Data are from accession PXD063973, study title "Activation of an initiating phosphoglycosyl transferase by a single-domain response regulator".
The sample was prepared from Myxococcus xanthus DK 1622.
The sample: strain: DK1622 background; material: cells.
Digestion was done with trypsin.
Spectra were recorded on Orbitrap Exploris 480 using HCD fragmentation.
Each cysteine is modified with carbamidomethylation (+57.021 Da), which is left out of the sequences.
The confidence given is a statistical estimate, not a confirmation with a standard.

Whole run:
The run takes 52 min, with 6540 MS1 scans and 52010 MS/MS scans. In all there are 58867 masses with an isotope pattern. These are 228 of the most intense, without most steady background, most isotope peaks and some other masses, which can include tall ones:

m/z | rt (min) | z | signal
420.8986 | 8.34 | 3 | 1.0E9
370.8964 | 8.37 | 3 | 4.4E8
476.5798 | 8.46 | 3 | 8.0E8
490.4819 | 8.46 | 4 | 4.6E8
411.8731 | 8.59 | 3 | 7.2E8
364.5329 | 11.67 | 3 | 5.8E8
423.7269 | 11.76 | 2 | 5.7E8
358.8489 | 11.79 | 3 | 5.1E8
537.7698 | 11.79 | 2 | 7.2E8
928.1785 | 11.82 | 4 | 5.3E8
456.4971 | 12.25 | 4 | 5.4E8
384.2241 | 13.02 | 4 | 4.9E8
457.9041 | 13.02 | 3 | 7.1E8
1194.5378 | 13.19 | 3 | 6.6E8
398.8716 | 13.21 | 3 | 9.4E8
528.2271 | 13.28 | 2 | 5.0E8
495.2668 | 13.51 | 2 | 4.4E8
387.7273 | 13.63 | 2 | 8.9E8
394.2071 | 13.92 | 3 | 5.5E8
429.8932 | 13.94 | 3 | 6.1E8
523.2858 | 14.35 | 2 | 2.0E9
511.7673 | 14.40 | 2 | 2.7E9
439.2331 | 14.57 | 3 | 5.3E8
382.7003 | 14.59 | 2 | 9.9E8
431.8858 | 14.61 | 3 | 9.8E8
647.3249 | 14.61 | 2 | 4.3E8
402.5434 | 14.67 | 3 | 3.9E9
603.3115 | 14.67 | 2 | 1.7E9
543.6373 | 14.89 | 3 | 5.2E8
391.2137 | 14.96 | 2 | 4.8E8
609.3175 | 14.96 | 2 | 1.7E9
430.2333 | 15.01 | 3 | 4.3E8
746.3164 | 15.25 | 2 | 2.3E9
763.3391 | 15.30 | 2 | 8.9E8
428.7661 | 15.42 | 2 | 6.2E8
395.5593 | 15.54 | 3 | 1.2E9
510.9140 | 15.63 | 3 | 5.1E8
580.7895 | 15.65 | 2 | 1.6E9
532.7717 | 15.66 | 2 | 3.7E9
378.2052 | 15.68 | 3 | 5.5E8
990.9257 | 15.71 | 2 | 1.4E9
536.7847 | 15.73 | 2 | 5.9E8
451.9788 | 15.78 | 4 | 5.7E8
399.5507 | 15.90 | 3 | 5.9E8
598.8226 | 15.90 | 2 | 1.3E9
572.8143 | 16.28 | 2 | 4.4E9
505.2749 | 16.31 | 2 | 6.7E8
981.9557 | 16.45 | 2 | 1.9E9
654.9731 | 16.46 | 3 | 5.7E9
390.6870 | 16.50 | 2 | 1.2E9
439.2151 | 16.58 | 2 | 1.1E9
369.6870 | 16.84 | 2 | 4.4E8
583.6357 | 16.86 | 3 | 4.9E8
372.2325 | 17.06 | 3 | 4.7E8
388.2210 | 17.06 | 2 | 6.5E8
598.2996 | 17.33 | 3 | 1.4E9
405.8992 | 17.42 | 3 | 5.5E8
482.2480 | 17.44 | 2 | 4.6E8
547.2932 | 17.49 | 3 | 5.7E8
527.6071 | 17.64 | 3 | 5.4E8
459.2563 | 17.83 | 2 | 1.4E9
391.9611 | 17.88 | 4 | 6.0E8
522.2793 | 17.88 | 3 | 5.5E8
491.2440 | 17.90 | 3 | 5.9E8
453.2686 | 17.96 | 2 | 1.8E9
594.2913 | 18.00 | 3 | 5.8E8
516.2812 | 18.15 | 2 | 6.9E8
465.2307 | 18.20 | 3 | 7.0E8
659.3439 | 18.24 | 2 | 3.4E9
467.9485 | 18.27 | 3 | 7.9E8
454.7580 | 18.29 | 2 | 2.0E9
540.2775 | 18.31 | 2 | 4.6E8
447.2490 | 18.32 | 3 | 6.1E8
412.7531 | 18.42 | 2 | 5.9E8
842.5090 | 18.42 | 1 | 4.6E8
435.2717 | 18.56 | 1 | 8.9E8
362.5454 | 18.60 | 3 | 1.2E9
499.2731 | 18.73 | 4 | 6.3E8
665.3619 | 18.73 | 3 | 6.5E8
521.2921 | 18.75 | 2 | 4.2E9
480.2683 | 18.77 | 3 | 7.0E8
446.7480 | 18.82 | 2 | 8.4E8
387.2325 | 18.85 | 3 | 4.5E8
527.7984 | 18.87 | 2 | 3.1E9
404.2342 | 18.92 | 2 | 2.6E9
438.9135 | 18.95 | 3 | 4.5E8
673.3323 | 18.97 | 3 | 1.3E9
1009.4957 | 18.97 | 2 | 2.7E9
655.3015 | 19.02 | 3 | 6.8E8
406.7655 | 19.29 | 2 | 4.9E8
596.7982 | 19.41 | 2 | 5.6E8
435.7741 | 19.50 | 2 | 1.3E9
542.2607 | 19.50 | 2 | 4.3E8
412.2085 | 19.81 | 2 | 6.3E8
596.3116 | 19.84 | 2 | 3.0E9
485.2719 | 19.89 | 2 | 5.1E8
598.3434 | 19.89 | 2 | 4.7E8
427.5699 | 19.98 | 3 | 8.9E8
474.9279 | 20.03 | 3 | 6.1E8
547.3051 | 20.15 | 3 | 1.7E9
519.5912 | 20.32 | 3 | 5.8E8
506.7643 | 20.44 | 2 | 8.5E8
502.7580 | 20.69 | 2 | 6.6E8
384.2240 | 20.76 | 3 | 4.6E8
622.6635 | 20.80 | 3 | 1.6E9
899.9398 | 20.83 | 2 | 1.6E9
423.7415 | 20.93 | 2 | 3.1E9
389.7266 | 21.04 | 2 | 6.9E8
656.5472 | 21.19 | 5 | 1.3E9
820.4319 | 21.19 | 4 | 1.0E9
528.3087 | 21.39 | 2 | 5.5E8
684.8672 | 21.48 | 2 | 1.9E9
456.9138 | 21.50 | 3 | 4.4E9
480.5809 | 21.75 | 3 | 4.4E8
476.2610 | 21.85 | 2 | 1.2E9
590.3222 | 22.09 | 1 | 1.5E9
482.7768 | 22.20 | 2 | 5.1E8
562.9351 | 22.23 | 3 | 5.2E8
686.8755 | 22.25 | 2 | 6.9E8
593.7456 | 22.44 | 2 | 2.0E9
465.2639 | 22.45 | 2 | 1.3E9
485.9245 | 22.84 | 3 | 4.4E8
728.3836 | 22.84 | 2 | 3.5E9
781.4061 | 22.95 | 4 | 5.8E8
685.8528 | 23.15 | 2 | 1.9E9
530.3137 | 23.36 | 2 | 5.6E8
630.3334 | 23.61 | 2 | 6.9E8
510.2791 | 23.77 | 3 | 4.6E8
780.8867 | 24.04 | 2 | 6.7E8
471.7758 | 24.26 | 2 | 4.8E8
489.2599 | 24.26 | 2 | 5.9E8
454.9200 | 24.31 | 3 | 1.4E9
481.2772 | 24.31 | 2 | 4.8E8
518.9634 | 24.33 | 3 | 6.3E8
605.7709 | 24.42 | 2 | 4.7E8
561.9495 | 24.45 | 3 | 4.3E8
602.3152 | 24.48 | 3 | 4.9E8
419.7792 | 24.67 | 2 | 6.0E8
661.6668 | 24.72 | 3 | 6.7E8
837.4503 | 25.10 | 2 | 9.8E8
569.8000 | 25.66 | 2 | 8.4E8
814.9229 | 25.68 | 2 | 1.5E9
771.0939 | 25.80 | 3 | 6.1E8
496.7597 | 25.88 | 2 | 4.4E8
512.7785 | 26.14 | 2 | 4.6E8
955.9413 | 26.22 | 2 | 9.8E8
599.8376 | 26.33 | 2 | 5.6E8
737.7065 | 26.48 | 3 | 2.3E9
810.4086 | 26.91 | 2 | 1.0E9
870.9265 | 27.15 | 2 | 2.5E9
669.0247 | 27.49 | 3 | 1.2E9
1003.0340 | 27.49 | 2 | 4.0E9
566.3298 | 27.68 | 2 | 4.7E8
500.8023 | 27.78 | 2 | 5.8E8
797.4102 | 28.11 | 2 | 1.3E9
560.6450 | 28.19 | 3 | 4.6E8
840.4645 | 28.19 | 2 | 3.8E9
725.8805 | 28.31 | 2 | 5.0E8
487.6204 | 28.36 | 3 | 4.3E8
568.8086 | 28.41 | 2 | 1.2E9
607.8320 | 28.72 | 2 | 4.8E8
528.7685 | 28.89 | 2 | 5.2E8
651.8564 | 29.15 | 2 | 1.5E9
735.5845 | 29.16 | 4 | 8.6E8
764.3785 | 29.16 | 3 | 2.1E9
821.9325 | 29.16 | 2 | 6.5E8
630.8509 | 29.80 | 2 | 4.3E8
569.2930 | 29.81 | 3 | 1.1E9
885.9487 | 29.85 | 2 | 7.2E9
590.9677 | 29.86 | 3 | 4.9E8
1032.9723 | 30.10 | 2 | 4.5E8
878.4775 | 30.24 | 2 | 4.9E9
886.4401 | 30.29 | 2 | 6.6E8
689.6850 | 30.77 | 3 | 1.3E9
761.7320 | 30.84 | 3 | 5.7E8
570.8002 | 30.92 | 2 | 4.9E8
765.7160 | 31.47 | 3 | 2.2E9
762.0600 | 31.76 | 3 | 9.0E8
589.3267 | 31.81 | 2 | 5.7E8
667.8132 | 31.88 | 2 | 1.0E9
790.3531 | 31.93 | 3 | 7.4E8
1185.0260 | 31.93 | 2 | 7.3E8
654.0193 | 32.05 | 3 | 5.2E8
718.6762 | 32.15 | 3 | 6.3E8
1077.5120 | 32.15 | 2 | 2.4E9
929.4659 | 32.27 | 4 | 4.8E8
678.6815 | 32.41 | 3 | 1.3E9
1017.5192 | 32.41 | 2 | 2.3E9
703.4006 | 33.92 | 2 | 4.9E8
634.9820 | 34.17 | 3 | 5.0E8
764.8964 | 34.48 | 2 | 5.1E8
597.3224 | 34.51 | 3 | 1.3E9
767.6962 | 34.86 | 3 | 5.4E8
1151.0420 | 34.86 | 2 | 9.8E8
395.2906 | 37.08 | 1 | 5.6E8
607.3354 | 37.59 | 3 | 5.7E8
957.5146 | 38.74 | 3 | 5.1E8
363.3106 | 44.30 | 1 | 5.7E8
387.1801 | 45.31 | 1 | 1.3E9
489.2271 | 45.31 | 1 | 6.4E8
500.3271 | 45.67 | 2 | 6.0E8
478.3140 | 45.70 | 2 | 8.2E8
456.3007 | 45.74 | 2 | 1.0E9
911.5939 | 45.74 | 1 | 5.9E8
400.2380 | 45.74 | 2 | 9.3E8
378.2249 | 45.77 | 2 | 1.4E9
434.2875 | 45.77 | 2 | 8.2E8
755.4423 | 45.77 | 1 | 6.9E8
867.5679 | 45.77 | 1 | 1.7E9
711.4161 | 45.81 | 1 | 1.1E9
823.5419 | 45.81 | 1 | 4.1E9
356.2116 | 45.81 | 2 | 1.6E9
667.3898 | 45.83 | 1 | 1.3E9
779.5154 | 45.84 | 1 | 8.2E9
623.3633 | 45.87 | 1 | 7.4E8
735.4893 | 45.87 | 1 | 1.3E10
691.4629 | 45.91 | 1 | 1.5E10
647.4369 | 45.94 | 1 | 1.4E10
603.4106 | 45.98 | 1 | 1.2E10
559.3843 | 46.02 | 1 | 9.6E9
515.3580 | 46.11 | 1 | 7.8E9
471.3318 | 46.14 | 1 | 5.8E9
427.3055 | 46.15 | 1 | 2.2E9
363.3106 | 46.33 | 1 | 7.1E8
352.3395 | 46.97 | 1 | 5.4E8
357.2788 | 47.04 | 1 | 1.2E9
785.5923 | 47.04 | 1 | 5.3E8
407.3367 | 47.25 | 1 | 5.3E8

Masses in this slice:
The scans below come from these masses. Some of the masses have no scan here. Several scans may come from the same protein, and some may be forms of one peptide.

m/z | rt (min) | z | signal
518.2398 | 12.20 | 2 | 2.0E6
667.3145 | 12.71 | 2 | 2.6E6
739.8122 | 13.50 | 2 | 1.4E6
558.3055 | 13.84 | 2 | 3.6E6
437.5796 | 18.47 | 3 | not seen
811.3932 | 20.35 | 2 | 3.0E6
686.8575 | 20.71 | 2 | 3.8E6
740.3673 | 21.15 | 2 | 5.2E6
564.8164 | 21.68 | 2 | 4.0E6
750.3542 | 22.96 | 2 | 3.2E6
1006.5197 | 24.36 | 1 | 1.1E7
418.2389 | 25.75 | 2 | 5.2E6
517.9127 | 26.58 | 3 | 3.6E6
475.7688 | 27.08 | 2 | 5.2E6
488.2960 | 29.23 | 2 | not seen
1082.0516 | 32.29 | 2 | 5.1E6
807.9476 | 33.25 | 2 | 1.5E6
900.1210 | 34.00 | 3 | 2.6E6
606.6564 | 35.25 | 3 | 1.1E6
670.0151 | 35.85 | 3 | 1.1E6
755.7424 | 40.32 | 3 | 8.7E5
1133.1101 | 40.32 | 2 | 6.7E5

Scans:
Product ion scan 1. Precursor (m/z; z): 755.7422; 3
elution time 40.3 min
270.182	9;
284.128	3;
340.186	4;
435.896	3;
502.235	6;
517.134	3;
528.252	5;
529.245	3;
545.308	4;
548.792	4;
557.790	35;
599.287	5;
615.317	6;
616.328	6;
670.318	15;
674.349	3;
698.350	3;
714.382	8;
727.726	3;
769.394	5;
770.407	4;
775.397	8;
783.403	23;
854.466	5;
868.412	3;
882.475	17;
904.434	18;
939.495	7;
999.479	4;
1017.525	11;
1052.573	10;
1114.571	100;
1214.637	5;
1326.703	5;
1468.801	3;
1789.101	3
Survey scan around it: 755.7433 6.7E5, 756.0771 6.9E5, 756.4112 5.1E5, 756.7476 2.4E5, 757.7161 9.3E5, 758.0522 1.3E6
Peptide: AVVPAPDFAALVPLETEQLER - 0.99
From: Lantibiotic modification protein (MXAN_2857, Q1D8F5)
Annotated peaks:
270.182 b3
340.186 PLE internal
545.308 y4
548.792 y9-18^2+
557.790 y9^2+
599.287 PAPDFA internal
615.317 PDFAAL internal
674.349 y5
775.397 y6
904.434 y7
939.495 b10
1017.525 y8
1052.573 b11
1114.571 y9
1468.801 y13

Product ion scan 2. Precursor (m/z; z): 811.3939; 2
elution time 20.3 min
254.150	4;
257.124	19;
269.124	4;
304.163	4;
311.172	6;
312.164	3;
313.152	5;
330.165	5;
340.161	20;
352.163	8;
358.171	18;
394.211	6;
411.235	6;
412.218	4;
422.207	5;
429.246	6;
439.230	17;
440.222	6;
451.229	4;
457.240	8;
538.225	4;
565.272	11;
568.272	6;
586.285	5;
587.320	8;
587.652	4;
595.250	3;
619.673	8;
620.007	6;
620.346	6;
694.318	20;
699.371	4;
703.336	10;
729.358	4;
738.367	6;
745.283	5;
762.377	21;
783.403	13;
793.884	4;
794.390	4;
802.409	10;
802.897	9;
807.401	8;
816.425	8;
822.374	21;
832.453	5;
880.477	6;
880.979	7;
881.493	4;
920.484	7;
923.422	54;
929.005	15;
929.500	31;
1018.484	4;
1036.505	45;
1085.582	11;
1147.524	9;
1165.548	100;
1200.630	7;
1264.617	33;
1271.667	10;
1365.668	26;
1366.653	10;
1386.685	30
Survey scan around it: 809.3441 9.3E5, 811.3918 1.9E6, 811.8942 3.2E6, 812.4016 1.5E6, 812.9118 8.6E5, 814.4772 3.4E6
Peptide: AGQTVELTQENFER - 0.99
From: Thioredoxin (MXAN_2256, Q1DA46)
Annotated peaks:
257.124 b3
304.163 y2
330.165 TVE internal
340.161 b4-18
358.171 b4
429.246 a5
439.230 b5-18
451.229 y3
457.240 b5
565.272 y4
568.272 b6-18
586.285 b6
694.318 y5
699.371 b7
738.367 y12-18^2+
822.374 y6
923.422 y7
1036.505 y8
1165.548 y9
1264.617 y10
1365.668 y11

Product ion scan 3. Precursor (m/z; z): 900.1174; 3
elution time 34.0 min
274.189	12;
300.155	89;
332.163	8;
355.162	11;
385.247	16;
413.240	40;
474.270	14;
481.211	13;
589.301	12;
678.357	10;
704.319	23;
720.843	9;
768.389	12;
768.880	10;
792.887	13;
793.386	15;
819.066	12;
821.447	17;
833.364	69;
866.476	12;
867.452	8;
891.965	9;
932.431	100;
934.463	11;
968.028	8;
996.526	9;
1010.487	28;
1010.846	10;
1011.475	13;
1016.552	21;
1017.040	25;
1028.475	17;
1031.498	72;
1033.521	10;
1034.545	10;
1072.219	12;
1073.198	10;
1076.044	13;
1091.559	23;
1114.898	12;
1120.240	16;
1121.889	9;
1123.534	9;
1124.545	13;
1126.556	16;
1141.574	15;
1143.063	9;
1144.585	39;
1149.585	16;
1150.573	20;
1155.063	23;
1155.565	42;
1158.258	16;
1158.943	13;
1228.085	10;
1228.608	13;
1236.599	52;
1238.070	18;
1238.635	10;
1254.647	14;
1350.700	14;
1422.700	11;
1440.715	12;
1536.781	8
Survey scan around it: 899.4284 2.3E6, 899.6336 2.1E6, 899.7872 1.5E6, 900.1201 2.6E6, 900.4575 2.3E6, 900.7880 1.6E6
Peptide: AEVIPEQVEGGTETLLVVEDDAEVR with an M+1 precursor - 0.90
Annotated peaks:
274.189 y2
300.155 b3
355.162 PEQ internal
385.247 a4
413.240 b4
474.270 y4
589.301 y5
704.319 y6
833.364 y7
932.431 y8
1031.498 y9
1143.063 y21^2+
1144.585 y10

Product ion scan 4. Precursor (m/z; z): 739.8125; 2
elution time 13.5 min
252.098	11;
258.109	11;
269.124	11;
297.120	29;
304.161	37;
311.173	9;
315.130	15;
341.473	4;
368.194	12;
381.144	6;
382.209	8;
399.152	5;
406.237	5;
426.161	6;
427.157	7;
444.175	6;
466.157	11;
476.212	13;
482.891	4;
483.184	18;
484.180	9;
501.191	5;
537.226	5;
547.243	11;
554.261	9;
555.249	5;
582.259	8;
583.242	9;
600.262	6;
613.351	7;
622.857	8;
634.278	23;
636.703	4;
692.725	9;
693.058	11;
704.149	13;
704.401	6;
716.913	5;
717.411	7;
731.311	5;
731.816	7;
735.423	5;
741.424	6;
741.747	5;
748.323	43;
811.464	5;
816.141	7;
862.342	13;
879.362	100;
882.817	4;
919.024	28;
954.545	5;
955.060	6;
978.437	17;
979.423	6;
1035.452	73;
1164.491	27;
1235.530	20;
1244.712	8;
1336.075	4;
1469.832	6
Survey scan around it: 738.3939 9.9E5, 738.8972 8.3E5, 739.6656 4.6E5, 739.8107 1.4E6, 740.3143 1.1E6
Peptide: ENAEGVMNSAGDER - 0.99
From: Thioredoxin (MXAN_2256, Q1DA46)
Annotated peaks:
258.109 AEG internal
297.120 b3-18
304.161 y2
315.130 b3
426.161 b4-18
444.175 b4
476.212 y4
483.184 b5-18
501.191 b5
547.243 y5
582.259 b6-18
583.242 b6-17
600.262 b6
634.278 y6
731.311 b7
748.323 y7
862.342 y8-17
879.362 y8
978.437 y9
1035.452 y10
1164.491 y11
1235.530 y12

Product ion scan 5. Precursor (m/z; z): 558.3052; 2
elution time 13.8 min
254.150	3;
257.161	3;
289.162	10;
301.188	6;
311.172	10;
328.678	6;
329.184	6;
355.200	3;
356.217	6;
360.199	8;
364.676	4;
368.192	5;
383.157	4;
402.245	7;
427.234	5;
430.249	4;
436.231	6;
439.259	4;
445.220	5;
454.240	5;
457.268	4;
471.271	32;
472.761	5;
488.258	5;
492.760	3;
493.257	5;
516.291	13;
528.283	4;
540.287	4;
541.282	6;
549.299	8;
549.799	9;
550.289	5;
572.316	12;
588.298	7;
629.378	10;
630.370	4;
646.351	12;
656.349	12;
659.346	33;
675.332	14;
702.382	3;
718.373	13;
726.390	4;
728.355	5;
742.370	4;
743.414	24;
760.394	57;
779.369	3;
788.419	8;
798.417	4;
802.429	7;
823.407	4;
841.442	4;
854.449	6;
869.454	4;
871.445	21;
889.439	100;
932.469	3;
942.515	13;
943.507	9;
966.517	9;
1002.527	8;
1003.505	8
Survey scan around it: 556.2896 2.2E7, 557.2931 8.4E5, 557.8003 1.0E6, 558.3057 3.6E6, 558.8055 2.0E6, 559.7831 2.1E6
Peptide: LLETSTPQAR - 0.99
From: Lantibiotic modification protein (MXAN_2857, Q1D8F5)
Annotated peaks:
356.217 b3
439.259 b4-18
445.220 y8^2+
454.240 y4-17
457.268 b4
471.271 y4
492.760 y9-18^2+
493.257 y9-17^2+
549.299 p-18^2+
549.799 p-17^2+
572.316 y5
659.346 y6
742.370 y7-18
760.394 y7
889.439 y8
1002.527 y9

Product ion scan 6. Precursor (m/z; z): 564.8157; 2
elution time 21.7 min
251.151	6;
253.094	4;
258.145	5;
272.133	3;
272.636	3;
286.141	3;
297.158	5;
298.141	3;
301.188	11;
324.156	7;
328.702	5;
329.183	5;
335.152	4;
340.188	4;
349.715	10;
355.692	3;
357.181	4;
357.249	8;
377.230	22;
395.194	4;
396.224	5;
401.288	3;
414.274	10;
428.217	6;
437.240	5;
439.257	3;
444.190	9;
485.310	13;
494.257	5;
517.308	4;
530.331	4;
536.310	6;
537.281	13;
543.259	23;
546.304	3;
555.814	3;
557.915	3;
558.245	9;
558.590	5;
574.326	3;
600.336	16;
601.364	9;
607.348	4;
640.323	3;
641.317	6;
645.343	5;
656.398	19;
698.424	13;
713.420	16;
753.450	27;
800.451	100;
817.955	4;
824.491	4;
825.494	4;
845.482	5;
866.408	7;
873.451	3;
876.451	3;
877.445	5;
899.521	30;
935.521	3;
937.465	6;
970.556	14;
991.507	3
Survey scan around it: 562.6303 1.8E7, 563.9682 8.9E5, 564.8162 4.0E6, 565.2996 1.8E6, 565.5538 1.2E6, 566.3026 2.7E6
Peptide: ASAVSLDAGPLK - 0.99
From: Thioredoxin (MXAN_2256, Q1DA46)
Annotated peaks:
258.145 SAV internal
301.188 a4
329.183 b4
357.249 y3
414.274 y4
485.310 y5
555.814 p-18^2+
600.336 y6
713.420 y7
800.451 y8
899.521 y9
970.556 y10
Probable co-eluting peptide: VPAQM(+15.99)PPEAPPELVAK, 3+, precursor 563.97. Ions: b4 396.224, b5 543.259, y6 656.398, y7 753.450, y8 824.491, b8 866.408

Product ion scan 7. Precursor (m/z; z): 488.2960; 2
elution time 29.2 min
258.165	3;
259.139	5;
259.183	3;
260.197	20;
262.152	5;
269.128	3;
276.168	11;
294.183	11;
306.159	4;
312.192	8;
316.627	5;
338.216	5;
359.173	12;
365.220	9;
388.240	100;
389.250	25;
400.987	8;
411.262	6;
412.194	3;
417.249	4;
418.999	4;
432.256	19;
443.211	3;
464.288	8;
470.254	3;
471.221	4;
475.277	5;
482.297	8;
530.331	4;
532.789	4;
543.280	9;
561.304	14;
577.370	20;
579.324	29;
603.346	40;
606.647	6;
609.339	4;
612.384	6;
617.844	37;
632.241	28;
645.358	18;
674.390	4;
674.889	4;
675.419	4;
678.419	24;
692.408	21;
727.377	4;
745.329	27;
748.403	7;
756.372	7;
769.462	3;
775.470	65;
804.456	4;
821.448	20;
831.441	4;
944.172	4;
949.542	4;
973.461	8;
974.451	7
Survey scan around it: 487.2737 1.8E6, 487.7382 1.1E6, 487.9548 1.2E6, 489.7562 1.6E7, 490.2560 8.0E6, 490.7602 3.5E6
Peptide: SIPTLVAFK - 0.99
From: Thioredoxin (MXAN_2256, Q1DA46)
Annotated peaks:
294.183 y2
312.192 IPT internal
365.220 y3
388.240 y7^2+
411.262 PTLV internal
464.288 y4
482.297 PTLVA internal
577.370 y5
678.419 y6
775.470 y7
Probable co-eluting peptide: LIIGDKEIFGISR, 3+, precursor 487.62. Ions: y2 262.152, y4 432.256, y5 579.324, y6 692.408, y7 821.448, y8 949.542

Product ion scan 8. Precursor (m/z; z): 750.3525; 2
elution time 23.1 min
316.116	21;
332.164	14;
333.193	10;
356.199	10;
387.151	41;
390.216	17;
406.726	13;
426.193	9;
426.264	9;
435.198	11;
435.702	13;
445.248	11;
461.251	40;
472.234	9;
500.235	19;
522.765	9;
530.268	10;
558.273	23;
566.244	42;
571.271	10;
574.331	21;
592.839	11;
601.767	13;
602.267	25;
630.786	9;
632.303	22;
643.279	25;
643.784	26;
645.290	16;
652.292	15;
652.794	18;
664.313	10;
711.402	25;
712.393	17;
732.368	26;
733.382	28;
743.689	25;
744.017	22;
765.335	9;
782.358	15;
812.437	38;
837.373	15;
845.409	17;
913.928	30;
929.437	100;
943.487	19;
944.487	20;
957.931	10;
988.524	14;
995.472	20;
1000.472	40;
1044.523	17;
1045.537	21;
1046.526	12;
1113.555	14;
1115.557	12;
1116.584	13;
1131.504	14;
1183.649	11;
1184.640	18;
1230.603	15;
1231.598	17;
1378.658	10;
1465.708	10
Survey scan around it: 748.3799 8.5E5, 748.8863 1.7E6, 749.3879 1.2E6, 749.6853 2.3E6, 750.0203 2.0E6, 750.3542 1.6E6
Peptide: DAEALAPAEPDSWK - 0.90
From: Thioredoxin (MXAN_2256, Q1DA46)
Annotated peaks:
316.116 b3
333.193 y2
387.151 b4
500.235 b5
571.271 b6
632.303 y5
929.437 y8
1000.472 y9
1113.555 y10
Probable co-eluting peptide: GSIYHSHSFDATMTHIAGWK, 3+, precursor 749.35. Ions: y3 390.216, y4 461.251, y5 574.331, b7 782.358, y7 812.437, y8 943.487, y9 1044.523

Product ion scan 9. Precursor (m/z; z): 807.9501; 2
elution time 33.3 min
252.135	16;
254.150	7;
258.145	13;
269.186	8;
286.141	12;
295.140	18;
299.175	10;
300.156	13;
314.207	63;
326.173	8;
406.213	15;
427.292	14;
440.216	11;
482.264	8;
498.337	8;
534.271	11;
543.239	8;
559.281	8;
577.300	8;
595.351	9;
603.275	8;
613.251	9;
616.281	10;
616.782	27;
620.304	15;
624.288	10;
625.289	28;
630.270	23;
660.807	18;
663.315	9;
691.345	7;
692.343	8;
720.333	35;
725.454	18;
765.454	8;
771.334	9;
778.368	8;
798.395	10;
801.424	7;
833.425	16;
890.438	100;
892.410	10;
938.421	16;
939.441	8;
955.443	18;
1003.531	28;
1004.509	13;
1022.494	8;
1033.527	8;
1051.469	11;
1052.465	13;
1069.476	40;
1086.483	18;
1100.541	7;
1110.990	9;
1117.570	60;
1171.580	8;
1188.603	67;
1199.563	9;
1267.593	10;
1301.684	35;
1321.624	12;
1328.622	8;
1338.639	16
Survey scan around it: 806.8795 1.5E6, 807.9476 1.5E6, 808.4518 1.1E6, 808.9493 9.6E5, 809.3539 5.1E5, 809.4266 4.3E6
Peptide: SLILANLGLGEQMQK - 0.99
From: Thioredoxin (MXAN_2256, Q1DA46)
Annotated peaks:
258.145 y2-17
300.156 LGE internal
314.207 b3
406.213 y3
427.292 b4
498.337 b5
534.271 y4
559.281 y10^2+
595.351 b6-17
663.315 y5
720.333 y6
725.454 b7
765.454 b8-17
833.425 y7
890.438 y8
1003.531 y9
1100.541 y10-17
1117.570 y10
1171.580 y11-17
1188.603 y11
1301.684 y12

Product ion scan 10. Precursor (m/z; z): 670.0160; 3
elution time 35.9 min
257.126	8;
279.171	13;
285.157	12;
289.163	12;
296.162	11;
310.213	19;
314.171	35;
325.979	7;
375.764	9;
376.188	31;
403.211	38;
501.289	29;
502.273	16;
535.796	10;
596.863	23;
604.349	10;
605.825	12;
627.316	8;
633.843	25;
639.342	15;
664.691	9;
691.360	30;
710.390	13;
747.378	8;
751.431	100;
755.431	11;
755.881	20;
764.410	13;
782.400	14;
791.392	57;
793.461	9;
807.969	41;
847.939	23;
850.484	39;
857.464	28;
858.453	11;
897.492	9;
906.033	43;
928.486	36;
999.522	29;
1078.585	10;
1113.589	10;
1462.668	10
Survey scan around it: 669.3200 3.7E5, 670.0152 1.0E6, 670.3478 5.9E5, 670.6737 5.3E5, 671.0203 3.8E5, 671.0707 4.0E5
Peptide: EALLAEDGPLAAFAHVPMR - 0.99
From: Lantibiotic modification protein (MXAN_2857, Q1D8F5)
Annotated peaks:
296.162 b3-18
314.171 b3
403.211 y3
502.273 y4
633.843 y12^2+
639.342 y5
691.360 y13^2+
710.390 y6
747.378 y14-17^2+
755.881 y14^2+
782.400 y15-18^2+
791.392 y15^2+
847.939 y16^2+
928.486 y8
999.522 y9

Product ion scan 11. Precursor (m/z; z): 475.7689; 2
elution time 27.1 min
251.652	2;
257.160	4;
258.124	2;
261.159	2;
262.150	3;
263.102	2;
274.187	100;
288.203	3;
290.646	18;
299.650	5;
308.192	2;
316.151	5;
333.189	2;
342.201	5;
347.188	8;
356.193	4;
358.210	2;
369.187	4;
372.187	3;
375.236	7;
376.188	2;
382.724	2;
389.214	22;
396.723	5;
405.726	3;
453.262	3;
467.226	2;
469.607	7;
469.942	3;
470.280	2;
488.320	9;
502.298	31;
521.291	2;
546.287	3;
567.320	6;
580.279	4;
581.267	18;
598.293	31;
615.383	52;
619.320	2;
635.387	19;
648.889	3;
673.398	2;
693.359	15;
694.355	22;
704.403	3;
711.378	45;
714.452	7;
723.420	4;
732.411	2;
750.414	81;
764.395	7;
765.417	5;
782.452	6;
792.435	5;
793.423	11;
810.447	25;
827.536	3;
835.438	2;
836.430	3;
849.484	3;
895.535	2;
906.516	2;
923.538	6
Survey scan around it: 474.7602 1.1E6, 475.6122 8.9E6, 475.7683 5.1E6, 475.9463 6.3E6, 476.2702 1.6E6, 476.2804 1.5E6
Peptide: TVDFLLSR - 0.99
From: Methyltransferase, RsmB/NOP family (MXAN_2578, Q1D976)
Annotated peaks:
262.150 y2
316.151 b3
358.210 y3-17
375.236 y3
488.320 y4
635.387 y5
732.411 y6-18
750.414 y6
849.484 y7
Probable co-eluting peptide: QTRPDLVLLDVR, 3+, precursor 475.61. Ions: y2 274.187, y3 389.214, y4 502.298, b5 598.293, y5 615.383, b6 711.378, y6 714.452, b7 810.447, y7 827.536, b8 923.538

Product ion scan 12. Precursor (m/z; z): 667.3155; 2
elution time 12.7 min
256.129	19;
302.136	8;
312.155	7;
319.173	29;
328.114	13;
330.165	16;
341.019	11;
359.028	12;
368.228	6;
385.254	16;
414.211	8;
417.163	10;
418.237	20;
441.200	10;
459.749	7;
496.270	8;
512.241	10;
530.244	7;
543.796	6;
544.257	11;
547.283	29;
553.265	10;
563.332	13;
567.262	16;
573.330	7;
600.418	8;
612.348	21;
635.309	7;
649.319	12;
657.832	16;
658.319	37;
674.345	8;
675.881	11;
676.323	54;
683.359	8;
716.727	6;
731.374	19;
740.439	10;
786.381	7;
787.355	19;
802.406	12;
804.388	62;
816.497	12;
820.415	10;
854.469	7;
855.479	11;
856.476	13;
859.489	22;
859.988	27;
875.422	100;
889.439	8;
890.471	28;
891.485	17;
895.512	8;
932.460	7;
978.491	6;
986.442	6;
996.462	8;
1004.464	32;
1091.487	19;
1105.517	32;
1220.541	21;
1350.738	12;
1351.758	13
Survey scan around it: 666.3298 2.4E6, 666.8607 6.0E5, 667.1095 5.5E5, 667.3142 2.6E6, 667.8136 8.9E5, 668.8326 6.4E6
Peptide: LDTEAQEEVSGR - 0.99
From: Thioredoxin (MXAN_2256, Q1DA46)
Annotated peaks:
302.136 TEA internal
312.155 b3-18
319.173 y3
330.165 b3
417.163 DTEA internal
418.237 y4
441.200 b4-18
512.241 b5-18
530.244 b5
544.257 y10-18^2+
547.283 y5
553.265 y10^2+
658.319 p-18^2+
676.323 y6
786.381 y7-18
787.355 b7
804.388 y7
875.422 y8
986.442 y9-18
1004.464 y9
1105.517 y10
1220.541 y11

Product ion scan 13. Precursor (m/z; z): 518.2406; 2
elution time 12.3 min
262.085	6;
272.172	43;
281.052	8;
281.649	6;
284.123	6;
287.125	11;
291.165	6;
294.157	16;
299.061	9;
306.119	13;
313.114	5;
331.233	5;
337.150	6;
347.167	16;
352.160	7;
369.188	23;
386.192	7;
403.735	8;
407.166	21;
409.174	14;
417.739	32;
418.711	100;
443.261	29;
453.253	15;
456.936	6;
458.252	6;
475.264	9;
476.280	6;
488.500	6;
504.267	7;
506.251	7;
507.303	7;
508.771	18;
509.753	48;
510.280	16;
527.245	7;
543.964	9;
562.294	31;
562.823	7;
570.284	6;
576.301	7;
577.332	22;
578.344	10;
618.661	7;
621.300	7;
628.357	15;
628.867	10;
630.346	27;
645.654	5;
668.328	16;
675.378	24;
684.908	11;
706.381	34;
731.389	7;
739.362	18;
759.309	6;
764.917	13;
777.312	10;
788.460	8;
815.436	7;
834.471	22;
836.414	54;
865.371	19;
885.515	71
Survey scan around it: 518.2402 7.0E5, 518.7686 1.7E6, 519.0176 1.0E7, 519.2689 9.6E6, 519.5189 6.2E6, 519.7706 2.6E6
Peptide: AVDEYADPR - 0.90
From: Thioredoxin (MXAN_2256, Q1DA46)
Annotated peaks:
272.172 y2
369.188 y3-18
621.300 y5
865.371 y7
Probable co-eluting peptide: SNQNTCLNQKPIISKGDR, 4+, precursor 519.02. Ions: y3 347.167, y4 475.264, y5 562.294, y6 675.378, y7 788.460, y8 885.515

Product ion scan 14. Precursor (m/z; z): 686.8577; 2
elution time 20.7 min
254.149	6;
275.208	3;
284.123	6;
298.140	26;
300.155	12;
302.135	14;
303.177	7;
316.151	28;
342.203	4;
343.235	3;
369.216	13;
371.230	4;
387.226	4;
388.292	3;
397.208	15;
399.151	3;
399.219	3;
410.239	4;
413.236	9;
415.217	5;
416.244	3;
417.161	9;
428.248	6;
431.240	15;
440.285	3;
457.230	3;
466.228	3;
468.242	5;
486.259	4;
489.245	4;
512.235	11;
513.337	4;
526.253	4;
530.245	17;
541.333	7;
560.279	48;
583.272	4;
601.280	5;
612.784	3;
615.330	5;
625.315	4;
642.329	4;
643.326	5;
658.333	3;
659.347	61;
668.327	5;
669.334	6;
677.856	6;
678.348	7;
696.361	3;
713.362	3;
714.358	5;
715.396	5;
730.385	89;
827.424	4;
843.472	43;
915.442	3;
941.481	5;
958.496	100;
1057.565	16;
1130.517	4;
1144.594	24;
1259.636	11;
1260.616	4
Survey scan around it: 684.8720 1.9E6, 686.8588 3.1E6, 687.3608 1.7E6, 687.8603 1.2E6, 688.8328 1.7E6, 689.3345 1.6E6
Peptide: LDSVDLAVEQQR - 0.99
From: Thioredoxin (MXAN_2256, Q1DA46)
Annotated peaks:
284.123 DSV-18 internal
298.140 b3-18
300.155 DLA internal
302.135 DSV internal
303.177 y2
316.151 b3
387.226 a4
397.208 b4-18
413.236 y7-18^2+
415.217 b4
417.161 DSVD internal
431.240 y3
512.235 b5-18
530.245 b5
560.279 y4
625.315 b6-18
643.326 b6
659.347 y5
677.856 p-18^2+
678.348 p-17^2+
696.361 b7-18
713.362 y6-17
730.385 y6
843.472 y7
958.496 y8
1057.565 y9
1144.594 y10

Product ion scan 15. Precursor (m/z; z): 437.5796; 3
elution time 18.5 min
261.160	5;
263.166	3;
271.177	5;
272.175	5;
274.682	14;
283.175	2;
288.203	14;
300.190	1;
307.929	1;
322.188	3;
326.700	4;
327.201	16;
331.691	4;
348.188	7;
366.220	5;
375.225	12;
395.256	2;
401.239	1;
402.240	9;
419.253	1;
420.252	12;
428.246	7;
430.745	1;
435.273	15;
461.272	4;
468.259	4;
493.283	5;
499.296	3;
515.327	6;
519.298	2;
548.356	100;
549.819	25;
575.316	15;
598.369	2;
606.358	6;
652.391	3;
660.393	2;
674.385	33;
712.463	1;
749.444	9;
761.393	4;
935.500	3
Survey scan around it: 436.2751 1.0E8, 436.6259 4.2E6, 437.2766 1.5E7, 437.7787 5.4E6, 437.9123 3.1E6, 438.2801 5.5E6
Peptide: VLYGEPHGLVAR - 0.90
From: Methyltransferase, RsmB/NOP family (MXAN_2578, Q1D976)
Annotated peaks:
326.700 y6^2+
375.225 y7^2+
430.745 y8-18^2+
468.259 y9^2+
515.327 y5
652.391 y6
749.444 y7
935.500 y9

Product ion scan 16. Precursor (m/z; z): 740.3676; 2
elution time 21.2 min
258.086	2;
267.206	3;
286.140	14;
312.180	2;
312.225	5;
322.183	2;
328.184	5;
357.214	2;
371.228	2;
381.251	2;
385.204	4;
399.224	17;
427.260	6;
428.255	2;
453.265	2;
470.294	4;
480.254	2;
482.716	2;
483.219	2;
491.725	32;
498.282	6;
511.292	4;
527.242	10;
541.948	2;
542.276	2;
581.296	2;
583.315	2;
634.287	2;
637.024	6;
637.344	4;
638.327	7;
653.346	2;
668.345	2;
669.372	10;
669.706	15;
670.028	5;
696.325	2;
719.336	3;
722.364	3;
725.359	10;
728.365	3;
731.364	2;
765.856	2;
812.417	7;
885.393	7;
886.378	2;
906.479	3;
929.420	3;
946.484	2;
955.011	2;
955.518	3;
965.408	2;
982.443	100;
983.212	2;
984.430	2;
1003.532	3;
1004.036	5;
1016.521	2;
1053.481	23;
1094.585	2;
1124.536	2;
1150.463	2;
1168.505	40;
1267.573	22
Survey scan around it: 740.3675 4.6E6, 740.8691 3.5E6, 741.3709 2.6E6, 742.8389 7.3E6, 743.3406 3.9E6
Peptide: VLVDAPCSGTGTFR - 0.99
From: Methyltransferase, RsmB/NOP family (MXAN_2578, Q1D976)
Annotated peaks:
286.140 VDA internal
312.225 b3
322.183 y2
328.184 LVD internal
399.224 LVDA internal
427.260 b4
480.254 y4
482.716 y9-18^2+
483.219 y9-17^2+
491.725 y9^2+
527.242 y10^2+
581.296 y5
634.287 y12^2+
638.327 y6
725.359 y7
731.364 p-18^2+
885.393 y8
965.408 y9-17
982.443 y9
1053.481 y10
1168.505 y11
1267.573 y12

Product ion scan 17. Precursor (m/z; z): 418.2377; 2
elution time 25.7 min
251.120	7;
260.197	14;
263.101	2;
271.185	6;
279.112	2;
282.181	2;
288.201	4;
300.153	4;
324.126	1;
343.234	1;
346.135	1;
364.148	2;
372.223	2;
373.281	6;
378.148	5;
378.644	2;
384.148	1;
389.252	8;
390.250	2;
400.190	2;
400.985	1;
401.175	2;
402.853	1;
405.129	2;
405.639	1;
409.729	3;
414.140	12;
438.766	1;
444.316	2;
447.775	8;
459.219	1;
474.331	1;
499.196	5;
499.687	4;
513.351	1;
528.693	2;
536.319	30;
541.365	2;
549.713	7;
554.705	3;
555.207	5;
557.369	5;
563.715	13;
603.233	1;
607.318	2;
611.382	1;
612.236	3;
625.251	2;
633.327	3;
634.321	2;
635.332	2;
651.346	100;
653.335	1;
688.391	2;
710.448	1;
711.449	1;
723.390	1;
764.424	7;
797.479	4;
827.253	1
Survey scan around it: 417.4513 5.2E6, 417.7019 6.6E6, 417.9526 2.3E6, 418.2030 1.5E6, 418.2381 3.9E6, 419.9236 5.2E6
Peptide: ALDFTLR - 0.99
From: Methyltransferase, RsmB/NOP family (MXAN_2578, Q1D976)
Annotated peaks:
263.101 DF internal
288.201 y2
300.153 b3
364.148 DFT internal
372.223 y3-17
389.252 y3
409.729 p-17^2+
536.319 y4
633.327 y5-18
634.321 y5-17
651.346 y5
764.424 y6

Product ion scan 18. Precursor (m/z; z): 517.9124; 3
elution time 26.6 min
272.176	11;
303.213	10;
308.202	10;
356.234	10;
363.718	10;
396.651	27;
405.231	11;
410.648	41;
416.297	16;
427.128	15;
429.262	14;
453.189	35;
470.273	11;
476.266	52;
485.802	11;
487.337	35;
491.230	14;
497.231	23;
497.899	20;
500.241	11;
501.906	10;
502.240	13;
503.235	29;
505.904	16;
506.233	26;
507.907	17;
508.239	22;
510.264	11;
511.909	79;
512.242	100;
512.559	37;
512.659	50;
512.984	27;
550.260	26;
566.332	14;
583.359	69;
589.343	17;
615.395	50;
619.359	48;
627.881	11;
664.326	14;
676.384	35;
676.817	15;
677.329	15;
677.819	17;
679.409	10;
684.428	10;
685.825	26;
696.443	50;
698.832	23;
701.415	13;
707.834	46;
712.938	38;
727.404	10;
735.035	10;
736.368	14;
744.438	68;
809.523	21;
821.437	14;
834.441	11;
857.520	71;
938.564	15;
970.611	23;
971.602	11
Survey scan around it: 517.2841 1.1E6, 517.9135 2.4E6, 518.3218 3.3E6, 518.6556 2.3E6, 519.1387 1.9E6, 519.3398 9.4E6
Peptide: not identified

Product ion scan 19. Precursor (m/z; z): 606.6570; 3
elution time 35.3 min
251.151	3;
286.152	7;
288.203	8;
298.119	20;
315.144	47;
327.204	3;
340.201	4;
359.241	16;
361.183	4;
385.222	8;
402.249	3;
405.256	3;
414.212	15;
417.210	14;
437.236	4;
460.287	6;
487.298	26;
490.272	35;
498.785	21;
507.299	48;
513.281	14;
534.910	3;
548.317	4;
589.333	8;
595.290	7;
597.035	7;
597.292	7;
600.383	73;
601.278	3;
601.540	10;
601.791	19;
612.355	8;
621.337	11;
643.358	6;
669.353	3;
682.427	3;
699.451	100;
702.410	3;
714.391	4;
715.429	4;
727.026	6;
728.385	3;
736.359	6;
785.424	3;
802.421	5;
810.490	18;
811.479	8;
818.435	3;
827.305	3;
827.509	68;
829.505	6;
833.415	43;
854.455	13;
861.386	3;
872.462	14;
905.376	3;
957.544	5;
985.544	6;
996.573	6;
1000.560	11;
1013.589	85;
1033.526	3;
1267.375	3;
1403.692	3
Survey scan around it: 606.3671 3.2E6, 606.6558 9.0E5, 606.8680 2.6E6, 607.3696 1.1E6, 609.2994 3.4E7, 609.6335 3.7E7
Peptide: ERFPIAASLPDFLADR - 0.90
From: Methyltransferase, RsmB/NOP family (MXAN_2578, Q1D976)
Annotated peaks:
286.152 b2
361.183 y3
417.210 y7^2+
621.337 y5
643.358 b5
714.391 b6
736.359 y6
785.424 b7
833.415 y7
854.455 b8-18
872.462 b8
957.544 a9
985.544 b9
1033.526 y9
Probable co-eluting peptide: VVWQVLQALR, 2+, precursor 606.37. Ions: y2 288.203, y3 359.241, b3 385.222, y4 487.298, b4 513.281, y5 600.383, y6 699.451, y7 827.509, y8 1013.589

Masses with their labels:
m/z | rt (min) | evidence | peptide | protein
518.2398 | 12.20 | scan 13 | AVDEYADPR | Thioredoxin (Q1DA46)
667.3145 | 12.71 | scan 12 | LDTEAQEEVSGR | Thioredoxin (Q1DA46)
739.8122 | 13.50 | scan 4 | ENAEGVMNSAGDER | Thioredoxin (Q1DA46)
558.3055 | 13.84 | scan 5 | LLETSTPQAR | Lantibiotic modification protein (Q1D8F5)
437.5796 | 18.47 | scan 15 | VLYGEPHGLVAR | Methyltransferase, RsmB/NOP family (Q1D976)
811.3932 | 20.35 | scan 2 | AGQTVELTQENFER | Thioredoxin (Q1DA46)
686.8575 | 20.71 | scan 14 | LDSVDLAVEQQR | Thioredoxin (Q1DA46)
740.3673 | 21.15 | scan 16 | VLVDAPCSGTGTFR | Methyltransferase, RsmB/NOP family (Q1D976)
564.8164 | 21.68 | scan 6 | ASAVSLDAGPLK | Thioredoxin (Q1DA46)
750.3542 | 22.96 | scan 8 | DAEALAPAEPDSWK | Thioredoxin (Q1DA46)
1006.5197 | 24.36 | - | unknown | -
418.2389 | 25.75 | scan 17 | ALDFTLR | Methyltransferase, RsmB/NOP family (Q1D976)
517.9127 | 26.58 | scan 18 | unknown | -
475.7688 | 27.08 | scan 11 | TVDFLLSR | Methyltransferase, RsmB/NOP family (Q1D976)
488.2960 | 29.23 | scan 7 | SIPTLVAFK | Thioredoxin (Q1DA46)
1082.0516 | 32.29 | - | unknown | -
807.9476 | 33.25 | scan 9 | SLILANLGLGEQMQK | Thioredoxin (Q1DA46)
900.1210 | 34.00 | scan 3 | AEVIPEQVEGGTETLLVVEDDAEVR with an M+1 precursor | -
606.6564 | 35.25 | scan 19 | ERFPIAASLPDFLADR | Methyltransferase, RsmB/NOP family (Q1D976)
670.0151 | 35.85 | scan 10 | EALLAEDGPLAAFAHVPMR | Lantibiotic modification protein (Q1D8F5)
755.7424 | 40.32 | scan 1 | AVVPAPDFAALVPLETEQLER | Lantibiotic modification protein (Q1D8F5)
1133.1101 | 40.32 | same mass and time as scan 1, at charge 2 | AVVPAPDFAALVPLETEQLER | Lantibiotic modification protein (Q1D8F5)

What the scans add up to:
- Scans 1, 5 and 10: 3 peptides of Lantibiotic modification protein (MXAN_2857, Q1D8F5). These scans cover residues 523-541, 579-599 and 859-868 of its 1107 residues.
- Scans 2, 4, 6, 7, 8, 9, 12, 13 and 14: 9 peptides of Thioredoxin (MXAN_2256, Q1DA46). These scans cover residues 2-15, 57-68, 73-81, 105-116, 326-334, 414-425, 442-455 and 510-538 of its 765 residues.
- Scans 11, 15, 16, 17 and 19: 5 peptides of Methyltransferase, RsmB/NOP family (MXAN_2578, Q1D976). These scans cover residues 62-68, 94-101, 124-135, 164-179 and 351-364 of its 472 residues.